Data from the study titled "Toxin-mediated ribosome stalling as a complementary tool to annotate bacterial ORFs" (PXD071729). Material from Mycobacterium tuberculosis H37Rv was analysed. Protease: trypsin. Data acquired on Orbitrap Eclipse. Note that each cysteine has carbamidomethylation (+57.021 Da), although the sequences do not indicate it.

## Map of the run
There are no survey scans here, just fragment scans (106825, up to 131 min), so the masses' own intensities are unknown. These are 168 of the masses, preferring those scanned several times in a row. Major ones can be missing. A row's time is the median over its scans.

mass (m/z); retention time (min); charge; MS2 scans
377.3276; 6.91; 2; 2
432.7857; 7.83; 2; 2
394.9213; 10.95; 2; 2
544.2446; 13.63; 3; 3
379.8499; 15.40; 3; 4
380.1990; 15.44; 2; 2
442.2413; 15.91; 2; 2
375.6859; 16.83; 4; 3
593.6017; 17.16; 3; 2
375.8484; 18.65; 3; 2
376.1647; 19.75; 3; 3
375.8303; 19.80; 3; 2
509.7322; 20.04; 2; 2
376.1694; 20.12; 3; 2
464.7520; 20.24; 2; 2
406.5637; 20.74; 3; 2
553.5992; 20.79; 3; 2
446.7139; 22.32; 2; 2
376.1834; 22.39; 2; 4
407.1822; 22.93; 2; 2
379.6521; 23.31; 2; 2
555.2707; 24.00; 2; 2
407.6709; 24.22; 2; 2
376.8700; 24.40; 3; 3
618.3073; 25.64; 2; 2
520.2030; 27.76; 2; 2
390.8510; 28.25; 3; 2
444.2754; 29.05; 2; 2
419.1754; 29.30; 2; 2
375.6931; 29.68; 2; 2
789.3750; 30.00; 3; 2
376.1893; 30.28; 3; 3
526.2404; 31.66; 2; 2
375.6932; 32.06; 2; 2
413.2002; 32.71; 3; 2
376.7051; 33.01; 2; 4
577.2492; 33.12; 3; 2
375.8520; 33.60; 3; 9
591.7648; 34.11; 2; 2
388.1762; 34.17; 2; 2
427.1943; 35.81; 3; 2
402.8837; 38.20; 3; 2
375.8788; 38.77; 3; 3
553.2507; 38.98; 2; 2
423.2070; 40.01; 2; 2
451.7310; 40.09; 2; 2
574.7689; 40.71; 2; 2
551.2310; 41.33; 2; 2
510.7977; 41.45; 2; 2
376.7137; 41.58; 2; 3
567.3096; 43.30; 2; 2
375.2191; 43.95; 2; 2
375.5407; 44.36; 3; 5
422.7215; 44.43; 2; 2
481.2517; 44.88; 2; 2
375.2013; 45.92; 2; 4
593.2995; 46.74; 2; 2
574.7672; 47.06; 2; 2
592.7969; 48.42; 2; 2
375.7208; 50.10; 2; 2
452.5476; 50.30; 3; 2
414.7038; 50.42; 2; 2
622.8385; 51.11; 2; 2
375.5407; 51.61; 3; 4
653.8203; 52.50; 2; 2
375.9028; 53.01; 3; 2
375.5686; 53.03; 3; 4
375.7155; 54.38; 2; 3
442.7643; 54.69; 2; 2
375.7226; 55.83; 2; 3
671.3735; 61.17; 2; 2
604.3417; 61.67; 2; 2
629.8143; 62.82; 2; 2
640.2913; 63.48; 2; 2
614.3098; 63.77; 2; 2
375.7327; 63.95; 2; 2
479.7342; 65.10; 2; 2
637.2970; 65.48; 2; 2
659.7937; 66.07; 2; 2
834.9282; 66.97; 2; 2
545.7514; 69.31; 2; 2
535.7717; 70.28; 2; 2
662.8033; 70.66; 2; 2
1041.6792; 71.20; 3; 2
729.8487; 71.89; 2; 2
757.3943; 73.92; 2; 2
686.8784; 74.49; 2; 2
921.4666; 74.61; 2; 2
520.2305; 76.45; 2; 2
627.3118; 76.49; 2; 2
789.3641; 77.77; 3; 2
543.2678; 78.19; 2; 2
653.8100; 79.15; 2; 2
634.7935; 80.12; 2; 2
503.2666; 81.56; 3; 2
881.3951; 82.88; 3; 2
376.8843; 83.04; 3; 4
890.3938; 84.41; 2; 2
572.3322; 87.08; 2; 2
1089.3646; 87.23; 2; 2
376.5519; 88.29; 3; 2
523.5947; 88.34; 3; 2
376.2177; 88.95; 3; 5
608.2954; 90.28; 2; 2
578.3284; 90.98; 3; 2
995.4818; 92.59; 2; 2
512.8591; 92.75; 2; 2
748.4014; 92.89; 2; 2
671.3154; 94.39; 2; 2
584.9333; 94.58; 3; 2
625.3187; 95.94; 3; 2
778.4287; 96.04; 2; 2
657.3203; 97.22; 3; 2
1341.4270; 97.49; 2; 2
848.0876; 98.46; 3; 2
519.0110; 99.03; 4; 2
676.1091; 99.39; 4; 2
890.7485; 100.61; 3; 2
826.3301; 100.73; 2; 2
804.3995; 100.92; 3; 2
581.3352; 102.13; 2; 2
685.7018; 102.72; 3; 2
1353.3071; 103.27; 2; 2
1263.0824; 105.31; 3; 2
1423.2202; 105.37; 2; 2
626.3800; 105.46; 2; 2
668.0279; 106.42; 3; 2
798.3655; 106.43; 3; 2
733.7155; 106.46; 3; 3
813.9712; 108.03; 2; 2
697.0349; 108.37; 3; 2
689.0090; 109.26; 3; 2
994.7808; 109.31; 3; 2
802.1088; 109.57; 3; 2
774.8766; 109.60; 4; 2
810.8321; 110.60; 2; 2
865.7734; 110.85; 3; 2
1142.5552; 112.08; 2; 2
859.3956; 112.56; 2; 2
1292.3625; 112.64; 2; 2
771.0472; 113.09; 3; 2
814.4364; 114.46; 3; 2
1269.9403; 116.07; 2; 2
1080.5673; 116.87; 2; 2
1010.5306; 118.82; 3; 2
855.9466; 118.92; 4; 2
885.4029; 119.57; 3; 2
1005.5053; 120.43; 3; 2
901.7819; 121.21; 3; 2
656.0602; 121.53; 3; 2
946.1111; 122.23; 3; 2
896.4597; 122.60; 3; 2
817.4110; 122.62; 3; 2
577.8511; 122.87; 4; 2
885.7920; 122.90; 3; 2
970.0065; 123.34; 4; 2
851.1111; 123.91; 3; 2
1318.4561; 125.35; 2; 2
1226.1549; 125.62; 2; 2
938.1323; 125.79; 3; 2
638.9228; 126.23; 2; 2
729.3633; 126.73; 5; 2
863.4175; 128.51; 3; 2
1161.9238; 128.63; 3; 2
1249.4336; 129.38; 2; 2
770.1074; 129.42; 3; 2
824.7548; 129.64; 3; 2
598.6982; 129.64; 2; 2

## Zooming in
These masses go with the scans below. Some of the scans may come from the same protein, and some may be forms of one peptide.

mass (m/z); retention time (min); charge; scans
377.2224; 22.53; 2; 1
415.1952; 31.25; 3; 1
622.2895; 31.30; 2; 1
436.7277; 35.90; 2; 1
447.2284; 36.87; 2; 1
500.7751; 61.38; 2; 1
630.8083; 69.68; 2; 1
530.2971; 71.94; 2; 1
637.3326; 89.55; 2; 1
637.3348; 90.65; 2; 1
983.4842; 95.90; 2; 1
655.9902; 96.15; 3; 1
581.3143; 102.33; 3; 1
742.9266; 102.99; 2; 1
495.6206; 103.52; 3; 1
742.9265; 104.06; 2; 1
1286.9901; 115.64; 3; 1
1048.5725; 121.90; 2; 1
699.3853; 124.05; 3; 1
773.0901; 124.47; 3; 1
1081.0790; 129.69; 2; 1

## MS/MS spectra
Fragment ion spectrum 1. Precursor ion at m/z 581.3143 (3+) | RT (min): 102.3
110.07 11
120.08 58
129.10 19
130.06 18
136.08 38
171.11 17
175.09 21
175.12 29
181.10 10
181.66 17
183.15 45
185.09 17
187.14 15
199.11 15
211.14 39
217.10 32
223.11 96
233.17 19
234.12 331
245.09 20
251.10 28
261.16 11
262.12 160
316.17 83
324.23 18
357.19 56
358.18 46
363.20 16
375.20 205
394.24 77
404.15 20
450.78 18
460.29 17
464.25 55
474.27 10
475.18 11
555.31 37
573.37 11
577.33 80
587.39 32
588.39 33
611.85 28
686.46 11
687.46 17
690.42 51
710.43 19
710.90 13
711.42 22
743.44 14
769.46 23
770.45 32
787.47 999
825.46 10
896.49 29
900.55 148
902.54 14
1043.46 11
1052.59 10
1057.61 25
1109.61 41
Call: SYAPTIGGVADHLATLR
Probability correct: 90%
Protein: 1-deoxy-D-xylulose-5-phosphate synthase (dxs, P9WNS3)
Matched peaks: [(175.12, "y1+"), (460.29, "y4+"), (573.37, "y5+"), (710.43, "y6+"), (825.46, "y7+"), (896.49, "y8+"), (1052.59, "y10+"), (1109.61, "y11+"), (555.31, "y11++"), (611.85, "y12++"), (710.90, "y14++"), (474.27, "y14+++"), (251.10, "b2+"), (223.11, "a2+"), (110.07, "immonium H"), (136.08, "immonium Y")]
Another precursor seems to contribute: NFLPLLTSTR (2+), giving b2+ 262.12, y3+ 363.20, b3+ 375.20, y4+ 464.25, y5+ 577.33, y6+ 690.42, y7+ 787.47, y8+ 900.55

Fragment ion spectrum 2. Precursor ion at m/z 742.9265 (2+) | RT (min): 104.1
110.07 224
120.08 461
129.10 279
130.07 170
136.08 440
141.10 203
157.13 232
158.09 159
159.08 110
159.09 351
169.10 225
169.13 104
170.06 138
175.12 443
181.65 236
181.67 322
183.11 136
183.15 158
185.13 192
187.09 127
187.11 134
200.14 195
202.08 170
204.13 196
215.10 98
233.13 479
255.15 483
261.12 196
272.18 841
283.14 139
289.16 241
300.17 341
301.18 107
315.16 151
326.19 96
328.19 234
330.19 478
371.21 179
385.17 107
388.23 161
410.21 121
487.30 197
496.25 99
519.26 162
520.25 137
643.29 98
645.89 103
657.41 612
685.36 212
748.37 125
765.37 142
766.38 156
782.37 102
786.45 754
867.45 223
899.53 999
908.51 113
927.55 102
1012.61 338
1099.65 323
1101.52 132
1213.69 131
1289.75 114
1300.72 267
Call: LASNSLLEGLVVGGR
Probability correct: 99%
Protein: L-aspartate oxidase (nadB, P9WJJ9)
Matched peaks: [(175.12, "y1+"), (289.16, "y3+"), (388.23, "y4+"), (487.30, "y5+"), (657.41, "y7+"), (786.45, "y8+"), (899.53, "y9+"), (1012.61, "y10+"), (1099.65, "y11+"), (1213.69, "y12+"), (1300.72, "y13+"), (185.13, "b2+"), (158.09, "y1-NH3+"), (371.21, "y4-NH3+"), (867.45, "b9-H2O+"), (157.13, "a2+"), (315.16, "internal NSL")]

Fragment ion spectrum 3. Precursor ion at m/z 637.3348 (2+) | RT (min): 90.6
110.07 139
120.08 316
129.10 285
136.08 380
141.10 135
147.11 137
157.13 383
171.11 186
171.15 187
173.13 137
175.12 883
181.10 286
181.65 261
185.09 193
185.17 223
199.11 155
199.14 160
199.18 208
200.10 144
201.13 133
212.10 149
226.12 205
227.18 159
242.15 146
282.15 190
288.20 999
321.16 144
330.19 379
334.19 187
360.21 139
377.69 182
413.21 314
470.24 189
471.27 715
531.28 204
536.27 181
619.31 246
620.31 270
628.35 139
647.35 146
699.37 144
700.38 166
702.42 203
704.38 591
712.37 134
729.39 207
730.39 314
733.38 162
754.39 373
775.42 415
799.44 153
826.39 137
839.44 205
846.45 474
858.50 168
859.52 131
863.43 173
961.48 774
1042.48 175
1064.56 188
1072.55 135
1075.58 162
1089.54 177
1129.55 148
Call: ALQDAAGMLDIR
Probability correct: 99%
Protein: L-aspartate oxidase (nadB, P9WJJ9)
Matched peaks: [(175.12, "y1+"), (288.20, "y2+"), (647.35, "y5+"), (704.38, "y6+"), (775.42, "y7+"), (846.45, "y8+"), (961.48, "y9+"), (1089.54, "y10+"), (536.27, "y10-H2O++"), (157.13, "a2+"), (200.10, "internal AAG")]

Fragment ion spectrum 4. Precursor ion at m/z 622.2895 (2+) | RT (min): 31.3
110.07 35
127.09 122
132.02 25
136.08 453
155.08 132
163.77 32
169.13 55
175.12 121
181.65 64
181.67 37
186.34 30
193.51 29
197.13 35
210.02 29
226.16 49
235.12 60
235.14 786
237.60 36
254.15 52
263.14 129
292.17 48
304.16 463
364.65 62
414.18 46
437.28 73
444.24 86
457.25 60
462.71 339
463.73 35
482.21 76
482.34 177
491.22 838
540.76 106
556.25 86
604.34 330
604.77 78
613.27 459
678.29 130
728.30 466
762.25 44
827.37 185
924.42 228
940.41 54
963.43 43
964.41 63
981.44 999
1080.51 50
Call: YVGPVDGHDER
Probability correct: 99%
Protein: 1-deoxy-D-xylulose-5-phosphate synthase (dxs, P9WNS3)
Matched peaks: [(175.12, "y1+"), (304.16, "y2+"), (556.25, "y4+"), (613.27, "y5+"), (728.30, "y6+"), (364.65, "y6++"), (827.37, "y7+"), (414.18, "y7++"), (924.42, "y8+"), (462.71, "y8++"), (981.44, "y9+"), (491.22, "y9++"), (1080.51, "y10+"), (540.76, "y10++"), (263.14, "b2+"), (940.41, "b9+"), (963.43, "y9-H2O+"), (964.41, "y9-NH3+"), (482.21, "y9-H2O++"), (235.14, "a2+"), (127.09, "internal GP-CO"), (155.08, "internal GP"), (169.13, "internal PV-CO"), (197.13, "internal PV"), (254.15, "internal VGP"), (110.07, "immonium H"), (136.08, "immonium Y")]

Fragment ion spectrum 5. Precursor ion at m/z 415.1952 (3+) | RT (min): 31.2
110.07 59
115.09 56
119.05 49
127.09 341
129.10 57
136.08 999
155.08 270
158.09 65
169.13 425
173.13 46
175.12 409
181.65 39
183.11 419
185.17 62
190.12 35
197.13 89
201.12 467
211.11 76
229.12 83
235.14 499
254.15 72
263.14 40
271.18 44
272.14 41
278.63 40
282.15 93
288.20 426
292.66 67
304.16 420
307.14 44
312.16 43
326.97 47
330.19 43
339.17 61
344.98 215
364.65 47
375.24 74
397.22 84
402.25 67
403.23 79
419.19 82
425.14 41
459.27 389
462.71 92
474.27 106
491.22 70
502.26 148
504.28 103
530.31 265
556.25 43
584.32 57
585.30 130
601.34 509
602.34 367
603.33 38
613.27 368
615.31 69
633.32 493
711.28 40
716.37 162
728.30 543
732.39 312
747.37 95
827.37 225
The same neutral mass as scan 4, in a different charge state and at about the same time. Recurring here: that scan's y2+, y4+, y5+, y6+, y6++, y7+, y8++ and y9++.
Call: YVGPVDGHDER
Probability correct: 99%
Protein: 1-deoxy-D-xylulose-5-phosphate synthase (dxs, P9WNS3)
Matched peaks: [(175.12, "y1+"), (304.16, "y2+"), (419.19, "y3+"), (556.25, "y4+"), (278.63, "y4++"), (613.27, "y5+"), (307.14, "y5++"), (728.30, "y6+"), (364.65, "y6++"), (827.37, "y7+"), (462.71, "y8++"), (491.22, "y9++"), (263.14, "b2+"), (158.09, "y1-NH3+"), (711.28, "y6-NH3+"), (235.14, "a2+"), (254.15, "internal VGP"), (312.16, "internal PVD"), (425.14, "internal DGHD"), (110.07, "immonium H"), (136.08, "immonium Y")]
Another precursor seems to contribute: EVAAGLNR (2+), giving b2+ 229.12, y3+ 402.25, y4+ 459.27, y5+ 530.31, y6+ 601.34

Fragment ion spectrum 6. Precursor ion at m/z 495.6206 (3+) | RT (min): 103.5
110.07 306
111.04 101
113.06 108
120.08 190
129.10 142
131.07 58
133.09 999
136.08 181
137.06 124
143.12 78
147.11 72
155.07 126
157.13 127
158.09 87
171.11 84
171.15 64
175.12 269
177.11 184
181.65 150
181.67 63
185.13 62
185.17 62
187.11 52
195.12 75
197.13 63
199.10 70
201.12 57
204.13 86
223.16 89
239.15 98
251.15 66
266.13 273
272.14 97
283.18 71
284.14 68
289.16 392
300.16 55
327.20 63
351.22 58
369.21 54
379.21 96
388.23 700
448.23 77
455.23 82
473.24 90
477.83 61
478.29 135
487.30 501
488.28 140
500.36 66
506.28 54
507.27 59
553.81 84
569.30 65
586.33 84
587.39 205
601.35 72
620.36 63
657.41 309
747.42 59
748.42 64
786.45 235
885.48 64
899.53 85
Same neutral mass as scan 2, at another charge. The peaks in common include that scan's b2+, y1+, y3+, y4+, y5+, y7+, y8+ and y9+.
Call: LASNSLLEGLVVGGR
Probability correct: 99%
Protein: L-aspartate oxidase (nadB, P9WJJ9)
Matched peaks: [(175.12, "y1+"), (289.16, "y3+"), (388.23, "y4+"), (487.30, "y5+"), (657.41, "y7+"), (786.45, "y8+"), (899.53, "y9+"), (185.13, "b2+"), (473.24, "b5+"), (586.33, "b6+"), (158.09, "y1-NH3+"), (272.14, "y3-NH3+"), (455.23, "b5-H2O+"), (569.30, "b6-NH3+"), (157.13, "a2+"), (300.16, "internal LEG")]

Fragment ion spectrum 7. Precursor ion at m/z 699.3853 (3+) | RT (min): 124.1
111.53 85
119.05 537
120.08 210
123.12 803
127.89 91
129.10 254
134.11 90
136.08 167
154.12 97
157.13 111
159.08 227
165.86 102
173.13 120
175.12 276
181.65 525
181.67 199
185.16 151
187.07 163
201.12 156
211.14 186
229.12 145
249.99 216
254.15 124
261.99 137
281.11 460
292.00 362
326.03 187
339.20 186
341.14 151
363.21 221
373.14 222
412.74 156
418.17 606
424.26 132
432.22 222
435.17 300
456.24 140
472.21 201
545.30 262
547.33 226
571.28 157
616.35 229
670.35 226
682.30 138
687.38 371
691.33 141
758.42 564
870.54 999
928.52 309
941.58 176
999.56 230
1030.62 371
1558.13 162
Call: DAADVVVIGTGVAGLAAALAADR
Probability correct: 99%
Protein: L-aspartate oxidase (nadB, P9WJJ9)
Matched peaks: [(175.12, "y1+"), (432.22, "y4+"), (545.30, "y5+"), (616.35, "y6+"), (687.38, "y7+"), (758.42, "y8+"), (928.52, "y10+"), (999.56, "y11+"), (187.07, "b2+"), (373.14, "b4+"), (472.21, "b5+"), (571.28, "b6+"), (670.35, "b7+"), (159.08, "a2+")]

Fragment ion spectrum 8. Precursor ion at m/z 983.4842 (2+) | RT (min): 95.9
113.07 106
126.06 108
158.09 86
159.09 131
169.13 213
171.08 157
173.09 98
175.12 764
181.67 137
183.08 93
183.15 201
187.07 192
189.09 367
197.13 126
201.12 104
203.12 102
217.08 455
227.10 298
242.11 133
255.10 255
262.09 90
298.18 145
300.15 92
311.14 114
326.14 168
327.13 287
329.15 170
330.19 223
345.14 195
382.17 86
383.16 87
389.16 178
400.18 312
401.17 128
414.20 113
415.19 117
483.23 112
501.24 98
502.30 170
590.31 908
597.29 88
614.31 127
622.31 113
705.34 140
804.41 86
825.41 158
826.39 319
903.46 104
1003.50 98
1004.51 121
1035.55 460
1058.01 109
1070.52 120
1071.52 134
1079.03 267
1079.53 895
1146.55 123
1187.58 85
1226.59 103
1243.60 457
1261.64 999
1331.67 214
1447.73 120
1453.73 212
Call: ATSSATWPEPISYTALDR
Probability correct: 90%
Protein: L-aspartate oxidase (nadB, P9WJJ9)
Matched peaks: [(175.12, "y1+"), (825.41, "y7+"), (1035.55, "y9+"), (1261.64, "y11+"), (1447.73, "y12+"), (173.09, "b2+"), (158.09, "y1-NH3+"), (242.11, "b3-H2O+"), (329.15, "b4-H2O+"), (400.18, "b5-H2O+"), (501.24, "b6-H2O+"), (298.18, "internal PIS"), (300.15, "internal ALD"), (159.09, "immonium W")]
Another precursor seems to contribute: SEAGMVTDPVTCRPDNTLAQVDALCAR (3+), giving b2+ 217.08, b4+ 345.14, y5+ 590.31, y6+ 705.34, y7+ 804.41, y9+ 1003.50, y12+ 1331.67

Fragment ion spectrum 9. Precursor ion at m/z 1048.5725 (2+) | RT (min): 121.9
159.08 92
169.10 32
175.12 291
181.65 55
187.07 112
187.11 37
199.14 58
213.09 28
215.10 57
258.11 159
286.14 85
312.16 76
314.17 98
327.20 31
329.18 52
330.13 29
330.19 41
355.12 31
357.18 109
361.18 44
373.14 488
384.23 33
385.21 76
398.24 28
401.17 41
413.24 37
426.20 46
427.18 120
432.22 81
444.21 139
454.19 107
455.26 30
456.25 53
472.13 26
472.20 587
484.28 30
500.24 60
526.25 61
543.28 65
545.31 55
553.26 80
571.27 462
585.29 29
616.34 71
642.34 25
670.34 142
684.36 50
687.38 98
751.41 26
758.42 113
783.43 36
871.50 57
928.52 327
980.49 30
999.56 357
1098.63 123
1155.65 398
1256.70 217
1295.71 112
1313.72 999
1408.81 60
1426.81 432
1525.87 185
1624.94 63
The same neutral mass as scan 7, at another charge, but 2 min earlier. The peaks in common include scan 7's y1+, y4+, y5+, y6+, y7+, y8+, y10+ and y11+.
Call: DAADVVVIGTGVAGLAAALAADR
Probability correct: 99%
Protein: L-aspartate oxidase (nadB, P9WJJ9)
Matched peaks: [(175.12, "y1+"), (361.18, "y3+"), (432.22, "y4+"), (545.31, "y5+"), (616.34, "y6+"), (687.38, "y7+"), (758.42, "y8+"), (871.50, "y9+"), (928.52, "y10+"), (999.56, "y11+"), (1098.63, "y12+"), (1155.65, "y13+"), (1256.70, "y14+"), (1313.72, "y15+"), (1426.81, "y16+"), (1525.87, "y17+"), (1624.94, "y18+"), (187.07, "b2+"), (258.11, "b3+"), (373.14, "b4+"), (472.20, "b5+"), (571.27, "b6+"), (670.34, "b7+"), (783.43, "b8+"), (1295.71, "y15-H2O+"), (1408.81, "y16-H2O+"), (355.12, "b4-H2O+"), (454.19, "b5-H2O+"), (553.26, "b6-H2O+"), (159.08, "a2+"), (444.21, "a5+"), (543.28, "a6+"), (187.11, "internal DV-CO"), (199.14, "internal VV"), (215.10, "internal DV"), (286.14, "internal ADV"), (314.17, "internal DVV"), (327.20, "internal LAAA"), (329.18, "internal IGTG"), (357.18, "internal AADV"), (385.21, "internal ADVV"), (413.24, "internal DVVV")]

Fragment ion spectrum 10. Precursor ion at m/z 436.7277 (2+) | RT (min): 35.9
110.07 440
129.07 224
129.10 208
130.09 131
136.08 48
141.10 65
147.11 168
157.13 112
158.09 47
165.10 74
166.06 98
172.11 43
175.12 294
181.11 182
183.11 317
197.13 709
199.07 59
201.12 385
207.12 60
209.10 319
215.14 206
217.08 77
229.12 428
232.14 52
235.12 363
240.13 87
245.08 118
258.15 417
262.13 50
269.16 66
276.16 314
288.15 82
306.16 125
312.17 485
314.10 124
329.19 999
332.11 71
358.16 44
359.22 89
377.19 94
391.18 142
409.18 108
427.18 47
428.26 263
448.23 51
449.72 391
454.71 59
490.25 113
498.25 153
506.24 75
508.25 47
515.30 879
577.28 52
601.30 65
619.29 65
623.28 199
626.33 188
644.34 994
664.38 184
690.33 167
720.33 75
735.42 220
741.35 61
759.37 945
Call: LDESVPGR
Probability correct: 99%
Protein: L-aspartate oxidase (nadB, P9WJJ9)
Matched peaks: [(175.12, "y1+"), (232.14, "y2+"), (329.19, "y3+"), (428.26, "y4+"), (515.30, "y5+"), (644.34, "y6+"), (759.37, "y7+"), (229.12, "b2+"), (358.16, "b3+"), (158.09, "y1-NH3+"), (312.17, "y3-NH3+"), (626.33, "y6-H2O+"), (741.35, "y7-H2O+"), (427.18, "b4-H2O+"), (201.12, "a2+"), (197.13, "internal VP"), (199.07, "internal ES-H2O"), (217.08, "internal ES"), (245.08, "internal DE"), (314.10, "internal DES-H2O"), (332.11, "internal DES")]
Another precursor seems to contribute: EIAPHAAEVDEK (3+), giving y1+ 147.11, y2+ 276.16, y3+ 391.18, y4+ 490.25, y5+ 619.29, y6+ 690.33

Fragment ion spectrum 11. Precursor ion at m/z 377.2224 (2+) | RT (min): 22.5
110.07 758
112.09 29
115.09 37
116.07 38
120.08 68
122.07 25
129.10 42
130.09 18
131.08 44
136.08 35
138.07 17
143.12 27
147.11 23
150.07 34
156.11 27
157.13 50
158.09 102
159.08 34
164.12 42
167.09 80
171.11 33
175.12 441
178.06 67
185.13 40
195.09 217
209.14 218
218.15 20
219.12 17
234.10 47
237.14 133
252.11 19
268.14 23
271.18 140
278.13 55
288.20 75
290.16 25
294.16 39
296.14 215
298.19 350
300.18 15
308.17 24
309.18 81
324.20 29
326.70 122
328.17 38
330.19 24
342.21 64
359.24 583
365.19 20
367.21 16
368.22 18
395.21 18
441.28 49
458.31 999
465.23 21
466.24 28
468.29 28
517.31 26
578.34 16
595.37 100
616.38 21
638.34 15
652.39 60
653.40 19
Call: TGHVALR
Probability correct: 99%
Protein: L-aspartate oxidase (nadB, P9WJJ9)
Matched peaks: [(175.12, "y1+"), (288.20, "y2+"), (359.24, "y3+"), (458.31, "y4+"), (595.37, "y5+"), (298.19, "y5++"), (652.39, "y6+"), (326.70, "y6++"), (159.08, "b2+"), (296.14, "b3+"), (395.21, "b4+"), (466.24, "b5+"), (158.09, "y1-NH3+"), (271.18, "y2-NH3+"), (342.21, "y3-NH3+"), (441.28, "y4-NH3+"), (578.34, "y5-NH3+"), (278.13, "b3-H2O+"), (131.08, "a2+"), (268.14, "a3+"), (367.21, "a4+"), (368.22, "p-H2O++"), (143.12, "internal VA-CO"), (157.13, "internal AL-CO"), (167.09, "internal GH-CO"), (171.11, "internal VA"), (185.13, "internal AL"), (195.09, "internal GH"), (209.14, "internal HV-CO"), (237.14, "internal HV"), (294.16, "internal GHV"), (308.17, "internal HVA"), (365.19, "internal GHVA"), (110.07, "immonium H"), (112.09, "immonium R-NH3")]

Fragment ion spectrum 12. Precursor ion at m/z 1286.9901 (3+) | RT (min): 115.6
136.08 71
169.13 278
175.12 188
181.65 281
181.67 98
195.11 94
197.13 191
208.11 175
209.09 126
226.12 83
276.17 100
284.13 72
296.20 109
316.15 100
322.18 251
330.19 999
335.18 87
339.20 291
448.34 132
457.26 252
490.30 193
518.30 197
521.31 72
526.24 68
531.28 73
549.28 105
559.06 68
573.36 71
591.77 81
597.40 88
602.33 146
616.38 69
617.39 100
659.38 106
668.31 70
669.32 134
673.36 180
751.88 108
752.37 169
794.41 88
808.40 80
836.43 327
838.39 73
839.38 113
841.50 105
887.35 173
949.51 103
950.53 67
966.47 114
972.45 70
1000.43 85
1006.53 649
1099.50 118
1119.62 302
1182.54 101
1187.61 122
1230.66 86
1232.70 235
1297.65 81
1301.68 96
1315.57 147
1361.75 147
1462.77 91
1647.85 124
Call: QPIPVVPGAHYSCGGIVTDVYGQTELLGLYAAGEVAR isolated at M+1
Probability correct: 90%
Protein: L-aspartate oxidase (nadB, P9WJJ9)
Matched peaks: [(175.12, "y1+"), (531.28, "y5+"), (602.33, "y6+"), (673.36, "y7+"), (836.43, "y8+"), (949.51, "y9+"), (1006.53, "y10+"), (1119.62, "y11+"), (1232.70, "y12+"), (1361.75, "y13+"), (1462.77, "y14+"), (1647.85, "y16+"), (226.12, "b2+"), (339.20, "b3+"), (1297.65, "y25-H2O++"), (208.11, "b2-H2O+"), (209.09, "b2-NH3+"), (322.18, "b3-NH3+"), (518.30, "b5-NH3+"), (616.38, "b6-H2O+"), (841.50, "b9-H2O+"), (751.88, "b15-H2O++"), (808.40, "b16-H2O++"), (966.47, "b19-NH3++"), (169.13, "internal PV-CO"), (197.13, "internal PV"), (296.20, "internal PVV"), (316.15, "internal VTD"), (526.24, "internal PGAHY"), (136.08, "immonium Y"), (617.39, "b6-H2O+ isotope"), (752.37, "b15-H2O++ isotope")]

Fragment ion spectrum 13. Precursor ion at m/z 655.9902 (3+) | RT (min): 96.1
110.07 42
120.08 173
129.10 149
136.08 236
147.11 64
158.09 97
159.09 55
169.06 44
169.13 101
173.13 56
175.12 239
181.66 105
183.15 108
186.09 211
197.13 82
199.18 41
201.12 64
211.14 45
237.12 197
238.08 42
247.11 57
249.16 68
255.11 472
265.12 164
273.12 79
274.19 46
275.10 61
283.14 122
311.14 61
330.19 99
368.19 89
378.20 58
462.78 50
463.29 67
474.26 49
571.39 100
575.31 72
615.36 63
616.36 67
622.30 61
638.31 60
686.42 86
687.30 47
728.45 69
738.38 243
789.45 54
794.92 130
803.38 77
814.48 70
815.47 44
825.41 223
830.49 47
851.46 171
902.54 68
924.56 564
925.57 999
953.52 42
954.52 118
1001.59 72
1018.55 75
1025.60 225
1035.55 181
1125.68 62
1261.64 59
Same neutral mass as scan 8, at another charge and at about the same time. Shared peaks include scan 8's y1+, y7+, y9+ and y11+.
Call: ATSSATWPEPISYTALDR
Probability correct: 90%
Protein: L-aspartate oxidase (nadB, P9WJJ9)
Matched peaks: [(175.12, "y1+"), (474.26, "y4+"), (575.31, "y5+"), (738.38, "y6+"), (825.41, "y7+"), (1035.55, "y9+"), (1261.64, "y11+"), (158.09, "y1-NH3+"), (273.12, "y2-NH3+"), (687.30, "b7-H2O+"), (136.08, "immonium Y"), (159.09, "immonium W")]

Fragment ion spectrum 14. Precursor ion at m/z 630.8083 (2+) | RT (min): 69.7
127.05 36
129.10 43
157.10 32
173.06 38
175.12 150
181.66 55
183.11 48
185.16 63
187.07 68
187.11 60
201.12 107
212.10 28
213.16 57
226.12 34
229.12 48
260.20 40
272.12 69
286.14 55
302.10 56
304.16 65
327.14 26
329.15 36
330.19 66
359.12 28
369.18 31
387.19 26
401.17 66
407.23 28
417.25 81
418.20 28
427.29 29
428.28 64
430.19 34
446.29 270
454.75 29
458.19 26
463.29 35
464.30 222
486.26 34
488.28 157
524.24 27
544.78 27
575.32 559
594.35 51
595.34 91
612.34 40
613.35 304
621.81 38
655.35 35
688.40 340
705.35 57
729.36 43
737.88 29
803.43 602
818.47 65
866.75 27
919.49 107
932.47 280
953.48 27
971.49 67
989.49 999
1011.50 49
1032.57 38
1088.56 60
Call: GDVGEDISALER
Probability correct: 99%
Protein: 1-deoxy-D-xylulose-5-phosphate synthase (dxs, P9WNS3)
Matched peaks: [(175.12, "y1+"), (304.16, "y2+"), (417.25, "y3+"), (488.28, "y4+"), (575.32, "y5+"), (688.40, "y6+"), (803.43, "y7+"), (932.47, "y8+"), (989.49, "y9+"), (1088.56, "y10+"), (544.78, "y10++"), (173.06, "b2+"), (272.12, "b3+"), (329.15, "b4+"), (458.19, "b5+"), (971.49, "y9-H2O+"), (430.19, "a5+"), (621.81, "p-H2O++"), (129.10, "internal VG-CO"), (157.10, "internal VG"), (183.11, "internal IS-H2O"), (187.07, "internal GE"), (201.12, "internal IS"), (229.12, "internal DI"), (286.14, "internal VGE"), (302.10, "internal GED"), (387.19, "internal DISA"), (401.17, "internal DVGE")]

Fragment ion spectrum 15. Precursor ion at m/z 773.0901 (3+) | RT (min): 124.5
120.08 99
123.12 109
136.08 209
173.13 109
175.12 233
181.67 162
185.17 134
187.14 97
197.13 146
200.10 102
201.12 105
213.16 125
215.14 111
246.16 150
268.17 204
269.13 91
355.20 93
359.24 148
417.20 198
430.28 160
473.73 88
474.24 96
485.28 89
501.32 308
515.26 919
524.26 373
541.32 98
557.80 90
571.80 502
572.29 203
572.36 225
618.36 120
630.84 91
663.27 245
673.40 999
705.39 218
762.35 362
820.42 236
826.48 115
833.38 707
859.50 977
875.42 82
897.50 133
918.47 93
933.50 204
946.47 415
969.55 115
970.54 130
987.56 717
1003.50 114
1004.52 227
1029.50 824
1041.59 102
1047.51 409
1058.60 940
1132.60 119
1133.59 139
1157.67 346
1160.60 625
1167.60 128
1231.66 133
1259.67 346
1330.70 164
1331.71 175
Call: RDFEDVALTLVAQSVTAAALAR
Probability correct: 99%
Protein: L-aspartate oxidase (nadB, P9WJJ9)
Matched peaks: [(175.12, "y1+"), (246.16, "y2+"), (359.24, "y3+"), (430.28, "y4+"), (501.32, "y5+"), (572.36, "y6+"), (673.40, "y7+"), (859.50, "y9+"), (987.56, "y10+"), (1058.60, "y11+"), (1157.67, "y12+"), (663.27, "b5+"), (762.35, "b6+"), (833.38, "b7+"), (417.20, "b7++"), (946.47, "b8+"), (473.73, "b8++"), (1047.51, "b9+"), (524.26, "b9++"), (1160.60, "b10+"), (1259.67, "b11+"), (1330.70, "b12+"), (969.55, "y10-H2O+"), (970.54, "y10-NH3+"), (485.28, "y10-H2O++"), (1029.50, "b9-H2O+"), (515.26, "b9-H2O++"), (571.80, "b10-H2O++"), (572.29, "b10-NH3++"), (918.47, "a8+"), (1132.60, "a10+"), (1231.66, "a11+"), (173.13, "internal VT-CO"), (185.17, "internal LV-CO"), (187.14, "internal LT-CO"), (197.13, "internal LT-H2O"), (200.10, "internal AQ"), (201.12, "internal VT"), (213.16, "internal LV"), (215.14, "internal LT"), (120.08, "immonium F"), (474.24, "b8++ isotope"), (1331.71, "b12+ isotope")]

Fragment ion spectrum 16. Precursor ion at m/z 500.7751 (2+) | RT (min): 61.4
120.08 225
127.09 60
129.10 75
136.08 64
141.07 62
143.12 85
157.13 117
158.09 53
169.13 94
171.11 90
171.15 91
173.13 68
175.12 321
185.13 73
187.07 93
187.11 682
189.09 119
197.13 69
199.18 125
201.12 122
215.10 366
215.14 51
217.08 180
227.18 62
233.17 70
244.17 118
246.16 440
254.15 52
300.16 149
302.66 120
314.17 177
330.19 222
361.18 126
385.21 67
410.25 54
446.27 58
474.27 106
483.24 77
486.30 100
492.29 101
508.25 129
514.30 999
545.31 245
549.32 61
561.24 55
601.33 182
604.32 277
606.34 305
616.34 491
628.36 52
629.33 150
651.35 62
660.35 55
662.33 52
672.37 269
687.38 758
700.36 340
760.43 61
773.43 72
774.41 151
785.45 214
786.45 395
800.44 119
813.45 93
Call: DVVAAAIDAR
Probability correct: 99%
Protein: L-aspartate oxidase (nadB, P9WJJ9)
Matched peaks: [(175.12, "y1+"), (246.16, "y2+"), (361.18, "y3+"), (474.27, "y4+"), (545.31, "y5+"), (616.34, "y6+"), (687.38, "y7+"), (786.45, "y8+"), (215.10, "b2+"), (314.17, "b3+"), (385.21, "b4+"), (158.09, "y1-NH3+"), (187.11, "a2+")]
Another precursor seems to contribute: ADIADPLER (2+), giving b2+ 187.07, b3+ 300.16, y4+ 514.30, y5+ 629.33, y6+ 700.36, y7+ 813.45

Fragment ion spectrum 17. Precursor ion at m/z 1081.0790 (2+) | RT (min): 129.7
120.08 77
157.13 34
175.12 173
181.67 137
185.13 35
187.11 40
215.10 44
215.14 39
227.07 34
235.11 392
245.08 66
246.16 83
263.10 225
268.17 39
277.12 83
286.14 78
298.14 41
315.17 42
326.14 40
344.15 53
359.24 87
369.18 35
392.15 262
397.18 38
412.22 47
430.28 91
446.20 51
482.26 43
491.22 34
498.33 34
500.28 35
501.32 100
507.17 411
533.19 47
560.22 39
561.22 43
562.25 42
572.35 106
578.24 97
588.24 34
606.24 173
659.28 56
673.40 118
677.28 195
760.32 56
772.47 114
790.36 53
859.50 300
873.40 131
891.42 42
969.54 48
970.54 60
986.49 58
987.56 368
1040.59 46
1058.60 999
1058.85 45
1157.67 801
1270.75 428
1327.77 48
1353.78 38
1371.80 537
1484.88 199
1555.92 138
Against scan 15, the neutral mass is about 156.11 Da lighter. Shared peaks include scan 15's y4+, y5+, y6+, y7+, y9+, y10+, y11+ and y12+. Shifted by that mass: scan 15's b5+ to 507.17 (b4+ here), b6+ to 606.24 (b5+ here), b7+ to 677.28 (b6+ here), b8+ to 790.36 (b7+ here), b9+ to 891.42 (b8+ here).
Call: DFEDVALTLVAQSVTAAALAR
Probability correct: 99%
Protein: L-aspartate oxidase (nadB, P9WJJ9)
Matched peaks: [(175.12, "y1+"), (246.16, "y2+"), (359.24, "y3+"), (430.28, "y4+"), (501.32, "y5+"), (572.35, "y6+"), (673.40, "y7+"), (772.47, "y8+"), (859.50, "y9+"), (987.56, "y10+"), (1058.60, "y11+"), (1157.67, "y12+"), (1270.75, "y13+"), (1371.80, "y14+"), (1484.88, "y15+"), (1555.92, "y16+"), (263.10, "b2+"), (392.15, "b3+"), (507.17, "b4+"), (606.24, "b5+"), (677.28, "b6+"), (790.36, "b7+"), (891.42, "b8+"), (969.54, "y10-H2O+"), (970.54, "y10-NH3+"), (1040.59, "y11-H2O+"), (1353.78, "y14-H2O+"), (588.24, "b5-H2O+"), (873.40, "b8-H2O+"), (986.49, "b9-H2O+"), (235.11, "a2+"), (157.13, "internal AL-CO"), (185.13, "internal AL"), (187.11, "internal SV"), (215.10, "internal DV"), (215.14, "internal LT"), (227.07, "internal ED-H2O"), (245.08, "internal ED"), (277.12, "internal FE"), (286.14, "internal DVA"), (326.14, "internal EDV-H2O"), (344.15, "internal EDV"), (491.22, "internal FEDV"), (120.08, "immonium F")]

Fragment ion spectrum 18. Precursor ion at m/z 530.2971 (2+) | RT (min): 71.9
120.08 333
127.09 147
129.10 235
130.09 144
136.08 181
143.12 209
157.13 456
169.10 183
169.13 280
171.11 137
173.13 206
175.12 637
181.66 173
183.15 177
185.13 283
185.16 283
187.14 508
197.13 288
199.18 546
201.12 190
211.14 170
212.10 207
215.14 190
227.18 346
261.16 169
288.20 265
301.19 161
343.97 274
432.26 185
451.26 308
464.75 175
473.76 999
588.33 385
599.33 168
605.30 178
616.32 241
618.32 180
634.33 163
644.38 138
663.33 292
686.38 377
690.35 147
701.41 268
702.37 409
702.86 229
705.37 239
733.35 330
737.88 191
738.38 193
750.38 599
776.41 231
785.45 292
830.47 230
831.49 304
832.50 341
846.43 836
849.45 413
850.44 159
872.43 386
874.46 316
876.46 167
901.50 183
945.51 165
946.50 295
Call: LPVTM(ox)VLDR
Probability correct: 99%
Protein: 1-deoxy-D-xylulose-5-phosphate synthase (dxs, P9WNS3)
Matched peaks: [(175.12, "y1+"), (750.38, "y6+"), (849.45, "y7+"), (946.50, "y8+"), (473.76, "y8++"), (211.14, "b2+"), (686.38, "y6-CH4SO+"), (733.35, "y6-NH3+"), (785.45, "y7-CH4SO+"), (464.75, "y8-H2O++"), (183.15, "a2+")]

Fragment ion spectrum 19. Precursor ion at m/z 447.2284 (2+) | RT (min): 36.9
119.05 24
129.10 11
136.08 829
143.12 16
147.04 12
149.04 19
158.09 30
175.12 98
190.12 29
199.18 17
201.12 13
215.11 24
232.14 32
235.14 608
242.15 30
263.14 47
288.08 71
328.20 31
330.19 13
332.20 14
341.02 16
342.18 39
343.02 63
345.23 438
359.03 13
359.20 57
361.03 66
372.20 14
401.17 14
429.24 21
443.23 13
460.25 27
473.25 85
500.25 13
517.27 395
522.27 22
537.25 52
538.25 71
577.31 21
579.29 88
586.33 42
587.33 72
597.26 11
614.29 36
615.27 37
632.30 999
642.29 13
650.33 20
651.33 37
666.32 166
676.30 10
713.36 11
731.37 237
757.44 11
Call: GGLSGYPSR
Probability correct: 99%
Protein: 1-deoxy-D-xylulose-5-phosphate synthase (dxs, P9WNS3)
Matched peaks: [(175.12, "y1+"), (359.20, "y3+"), (522.27, "y4+"), (579.29, "y5+"), (666.32, "y6+"), (632.30, "b7+"), (158.09, "y1-NH3+"), (342.18, "y3-NH3+"), (614.29, "b7-H2O+"), (201.12, "internal LS"), (136.08, "immonium Y")]
Another precursor seems to contribute: YVDGDLGR (2+), giving y2+ 232.14, b2+ 263.14, y3+ 345.23, y4+ 460.25, y5+ 517.27, y7+ 731.37

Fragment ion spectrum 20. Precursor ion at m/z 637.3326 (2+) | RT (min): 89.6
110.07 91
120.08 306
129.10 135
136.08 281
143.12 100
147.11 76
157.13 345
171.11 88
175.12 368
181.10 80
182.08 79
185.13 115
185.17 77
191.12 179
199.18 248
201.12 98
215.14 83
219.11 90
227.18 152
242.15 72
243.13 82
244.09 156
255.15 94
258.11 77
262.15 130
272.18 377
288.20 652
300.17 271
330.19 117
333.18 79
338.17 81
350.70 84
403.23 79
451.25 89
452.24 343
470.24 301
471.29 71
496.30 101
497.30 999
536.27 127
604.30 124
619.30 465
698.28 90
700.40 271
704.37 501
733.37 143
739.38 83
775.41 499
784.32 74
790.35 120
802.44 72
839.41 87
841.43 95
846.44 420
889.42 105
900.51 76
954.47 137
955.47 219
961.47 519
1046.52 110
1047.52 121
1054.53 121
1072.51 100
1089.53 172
The same precursor as scan 3. The peaks in common include scan 3's y1+, y2+, y6+, y7+, y8+, y9+ and y10+.
Call: ALQDAAGMLDIR
Probability correct: 99%
Protein: L-aspartate oxidase (nadB, P9WJJ9)
Matched peaks: [(175.12, "y1+"), (288.20, "y2+"), (403.23, "y3+"), (704.37, "y6+"), (775.41, "y7+"), (846.44, "y8+"), (961.47, "y9+"), (1089.53, "y10+"), (185.13, "b2+"), (1072.51, "y10-NH3+"), (536.27, "y10-H2O++"), (157.13, "a2+"), (258.11, "internal DAA")]

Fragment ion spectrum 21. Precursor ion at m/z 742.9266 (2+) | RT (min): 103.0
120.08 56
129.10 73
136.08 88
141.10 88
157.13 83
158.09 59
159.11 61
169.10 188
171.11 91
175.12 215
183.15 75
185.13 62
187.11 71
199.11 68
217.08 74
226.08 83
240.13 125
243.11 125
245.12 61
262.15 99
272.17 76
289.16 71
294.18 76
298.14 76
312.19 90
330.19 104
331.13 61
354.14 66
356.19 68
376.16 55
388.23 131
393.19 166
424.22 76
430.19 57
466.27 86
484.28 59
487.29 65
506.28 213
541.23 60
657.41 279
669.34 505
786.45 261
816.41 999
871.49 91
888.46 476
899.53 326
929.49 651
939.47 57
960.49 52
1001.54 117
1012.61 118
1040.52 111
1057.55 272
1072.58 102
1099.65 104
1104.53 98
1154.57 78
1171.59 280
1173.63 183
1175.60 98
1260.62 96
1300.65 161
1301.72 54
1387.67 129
The same precursor as scan 2. Recurring here: scan 2's y3+, y4+, y5+, y7+, y8+, y9+, y10+ and y11+.
Call: LASNSLLEGLVVGGR
Probability correct: 99%
Protein: L-aspartate oxidase (nadB, P9WJJ9)
Matched peaks: [(175.12, "y1+"), (289.16, "y3+"), (388.23, "y4+"), (487.29, "y5+"), (657.41, "y7+"), (786.45, "y8+"), (899.53, "y9+"), (1012.61, "y10+"), (1099.65, "y11+"), (185.13, "b2+"), (158.09, "y1-NH3+"), (157.13, "a2+")]
Another precursor seems to contribute: VSENQLFYLMSR (2+), giving b2+ 187.11, y2+ 262.15, y3+ 393.19, b4+ 430.19, y4+ 506.28, y5+ 669.34, y6+ 816.41, y7+ 929.49, y8+ 1057.55, y9+ 1171.59, y11+ 1387.67

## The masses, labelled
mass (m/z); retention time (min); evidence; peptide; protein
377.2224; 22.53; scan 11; TGHVALR; nadB
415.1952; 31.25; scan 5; YVGPVDGHDER; dxs
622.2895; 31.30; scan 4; YVGPVDGHDER; dxs
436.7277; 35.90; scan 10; LDESVPGR; nadB
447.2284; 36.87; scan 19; GGLSGYPSR; dxs
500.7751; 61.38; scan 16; DVVAAAIDAR; nadB
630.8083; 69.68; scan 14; GDVGEDISALER; dxs
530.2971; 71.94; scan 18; LPVTM(ox)VLDR; dxs
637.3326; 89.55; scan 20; ALQDAAGMLDIR; nadB
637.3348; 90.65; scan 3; ALQDAAGMLDIR; nadB
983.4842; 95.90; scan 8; ATSSATWPEPISYTALDR; nadB
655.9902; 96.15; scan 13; ATSSATWPEPISYTALDR; nadB
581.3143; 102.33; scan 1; SYAPTIGGVADHLATLR; dxs
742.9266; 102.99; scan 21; LASNSLLEGLVVGGR; nadB
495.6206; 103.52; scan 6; LASNSLLEGLVVGGR; nadB
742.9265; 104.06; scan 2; LASNSLLEGLVVGGR; nadB
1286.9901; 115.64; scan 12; QPIPVVPGAHYSCGGIVTDVYGQTELLGLYAAGEVAR isolated at M+1; nadB
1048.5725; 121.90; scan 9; DAADVVVIGTGVAGLAAALAADR; nadB
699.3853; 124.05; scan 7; DAADVVVIGTGVAGLAAALAADR; nadB
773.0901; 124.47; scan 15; RDFEDVALTLVAQSVTAAALAR; nadB
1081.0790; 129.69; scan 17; DFEDVALTLVAQSVTAAALAR; nadB

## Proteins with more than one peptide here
- Scans 1, 4, 5, 14, 18 and 19: 5 peptides of 1-deoxy-D-xylulose-5-phosphate synthase (dxs, P9WNS3). These scans cover residues 93-101, 176-192, 246-256, 407-415 and 474-485 of its 638 residues.
- Scans 2, 3, 6, 7, 8, 9, 10, 11, 12, 13, 15, 16, 17, 20 and 21: 10 peptides of L-aspartate oxidase (nadB, P9WJJ9). These scans cover residues 8-30, 108-115, 144-162, 282-291, 331-367, 376-390, 407-424 and 463-484 of its 527 residues.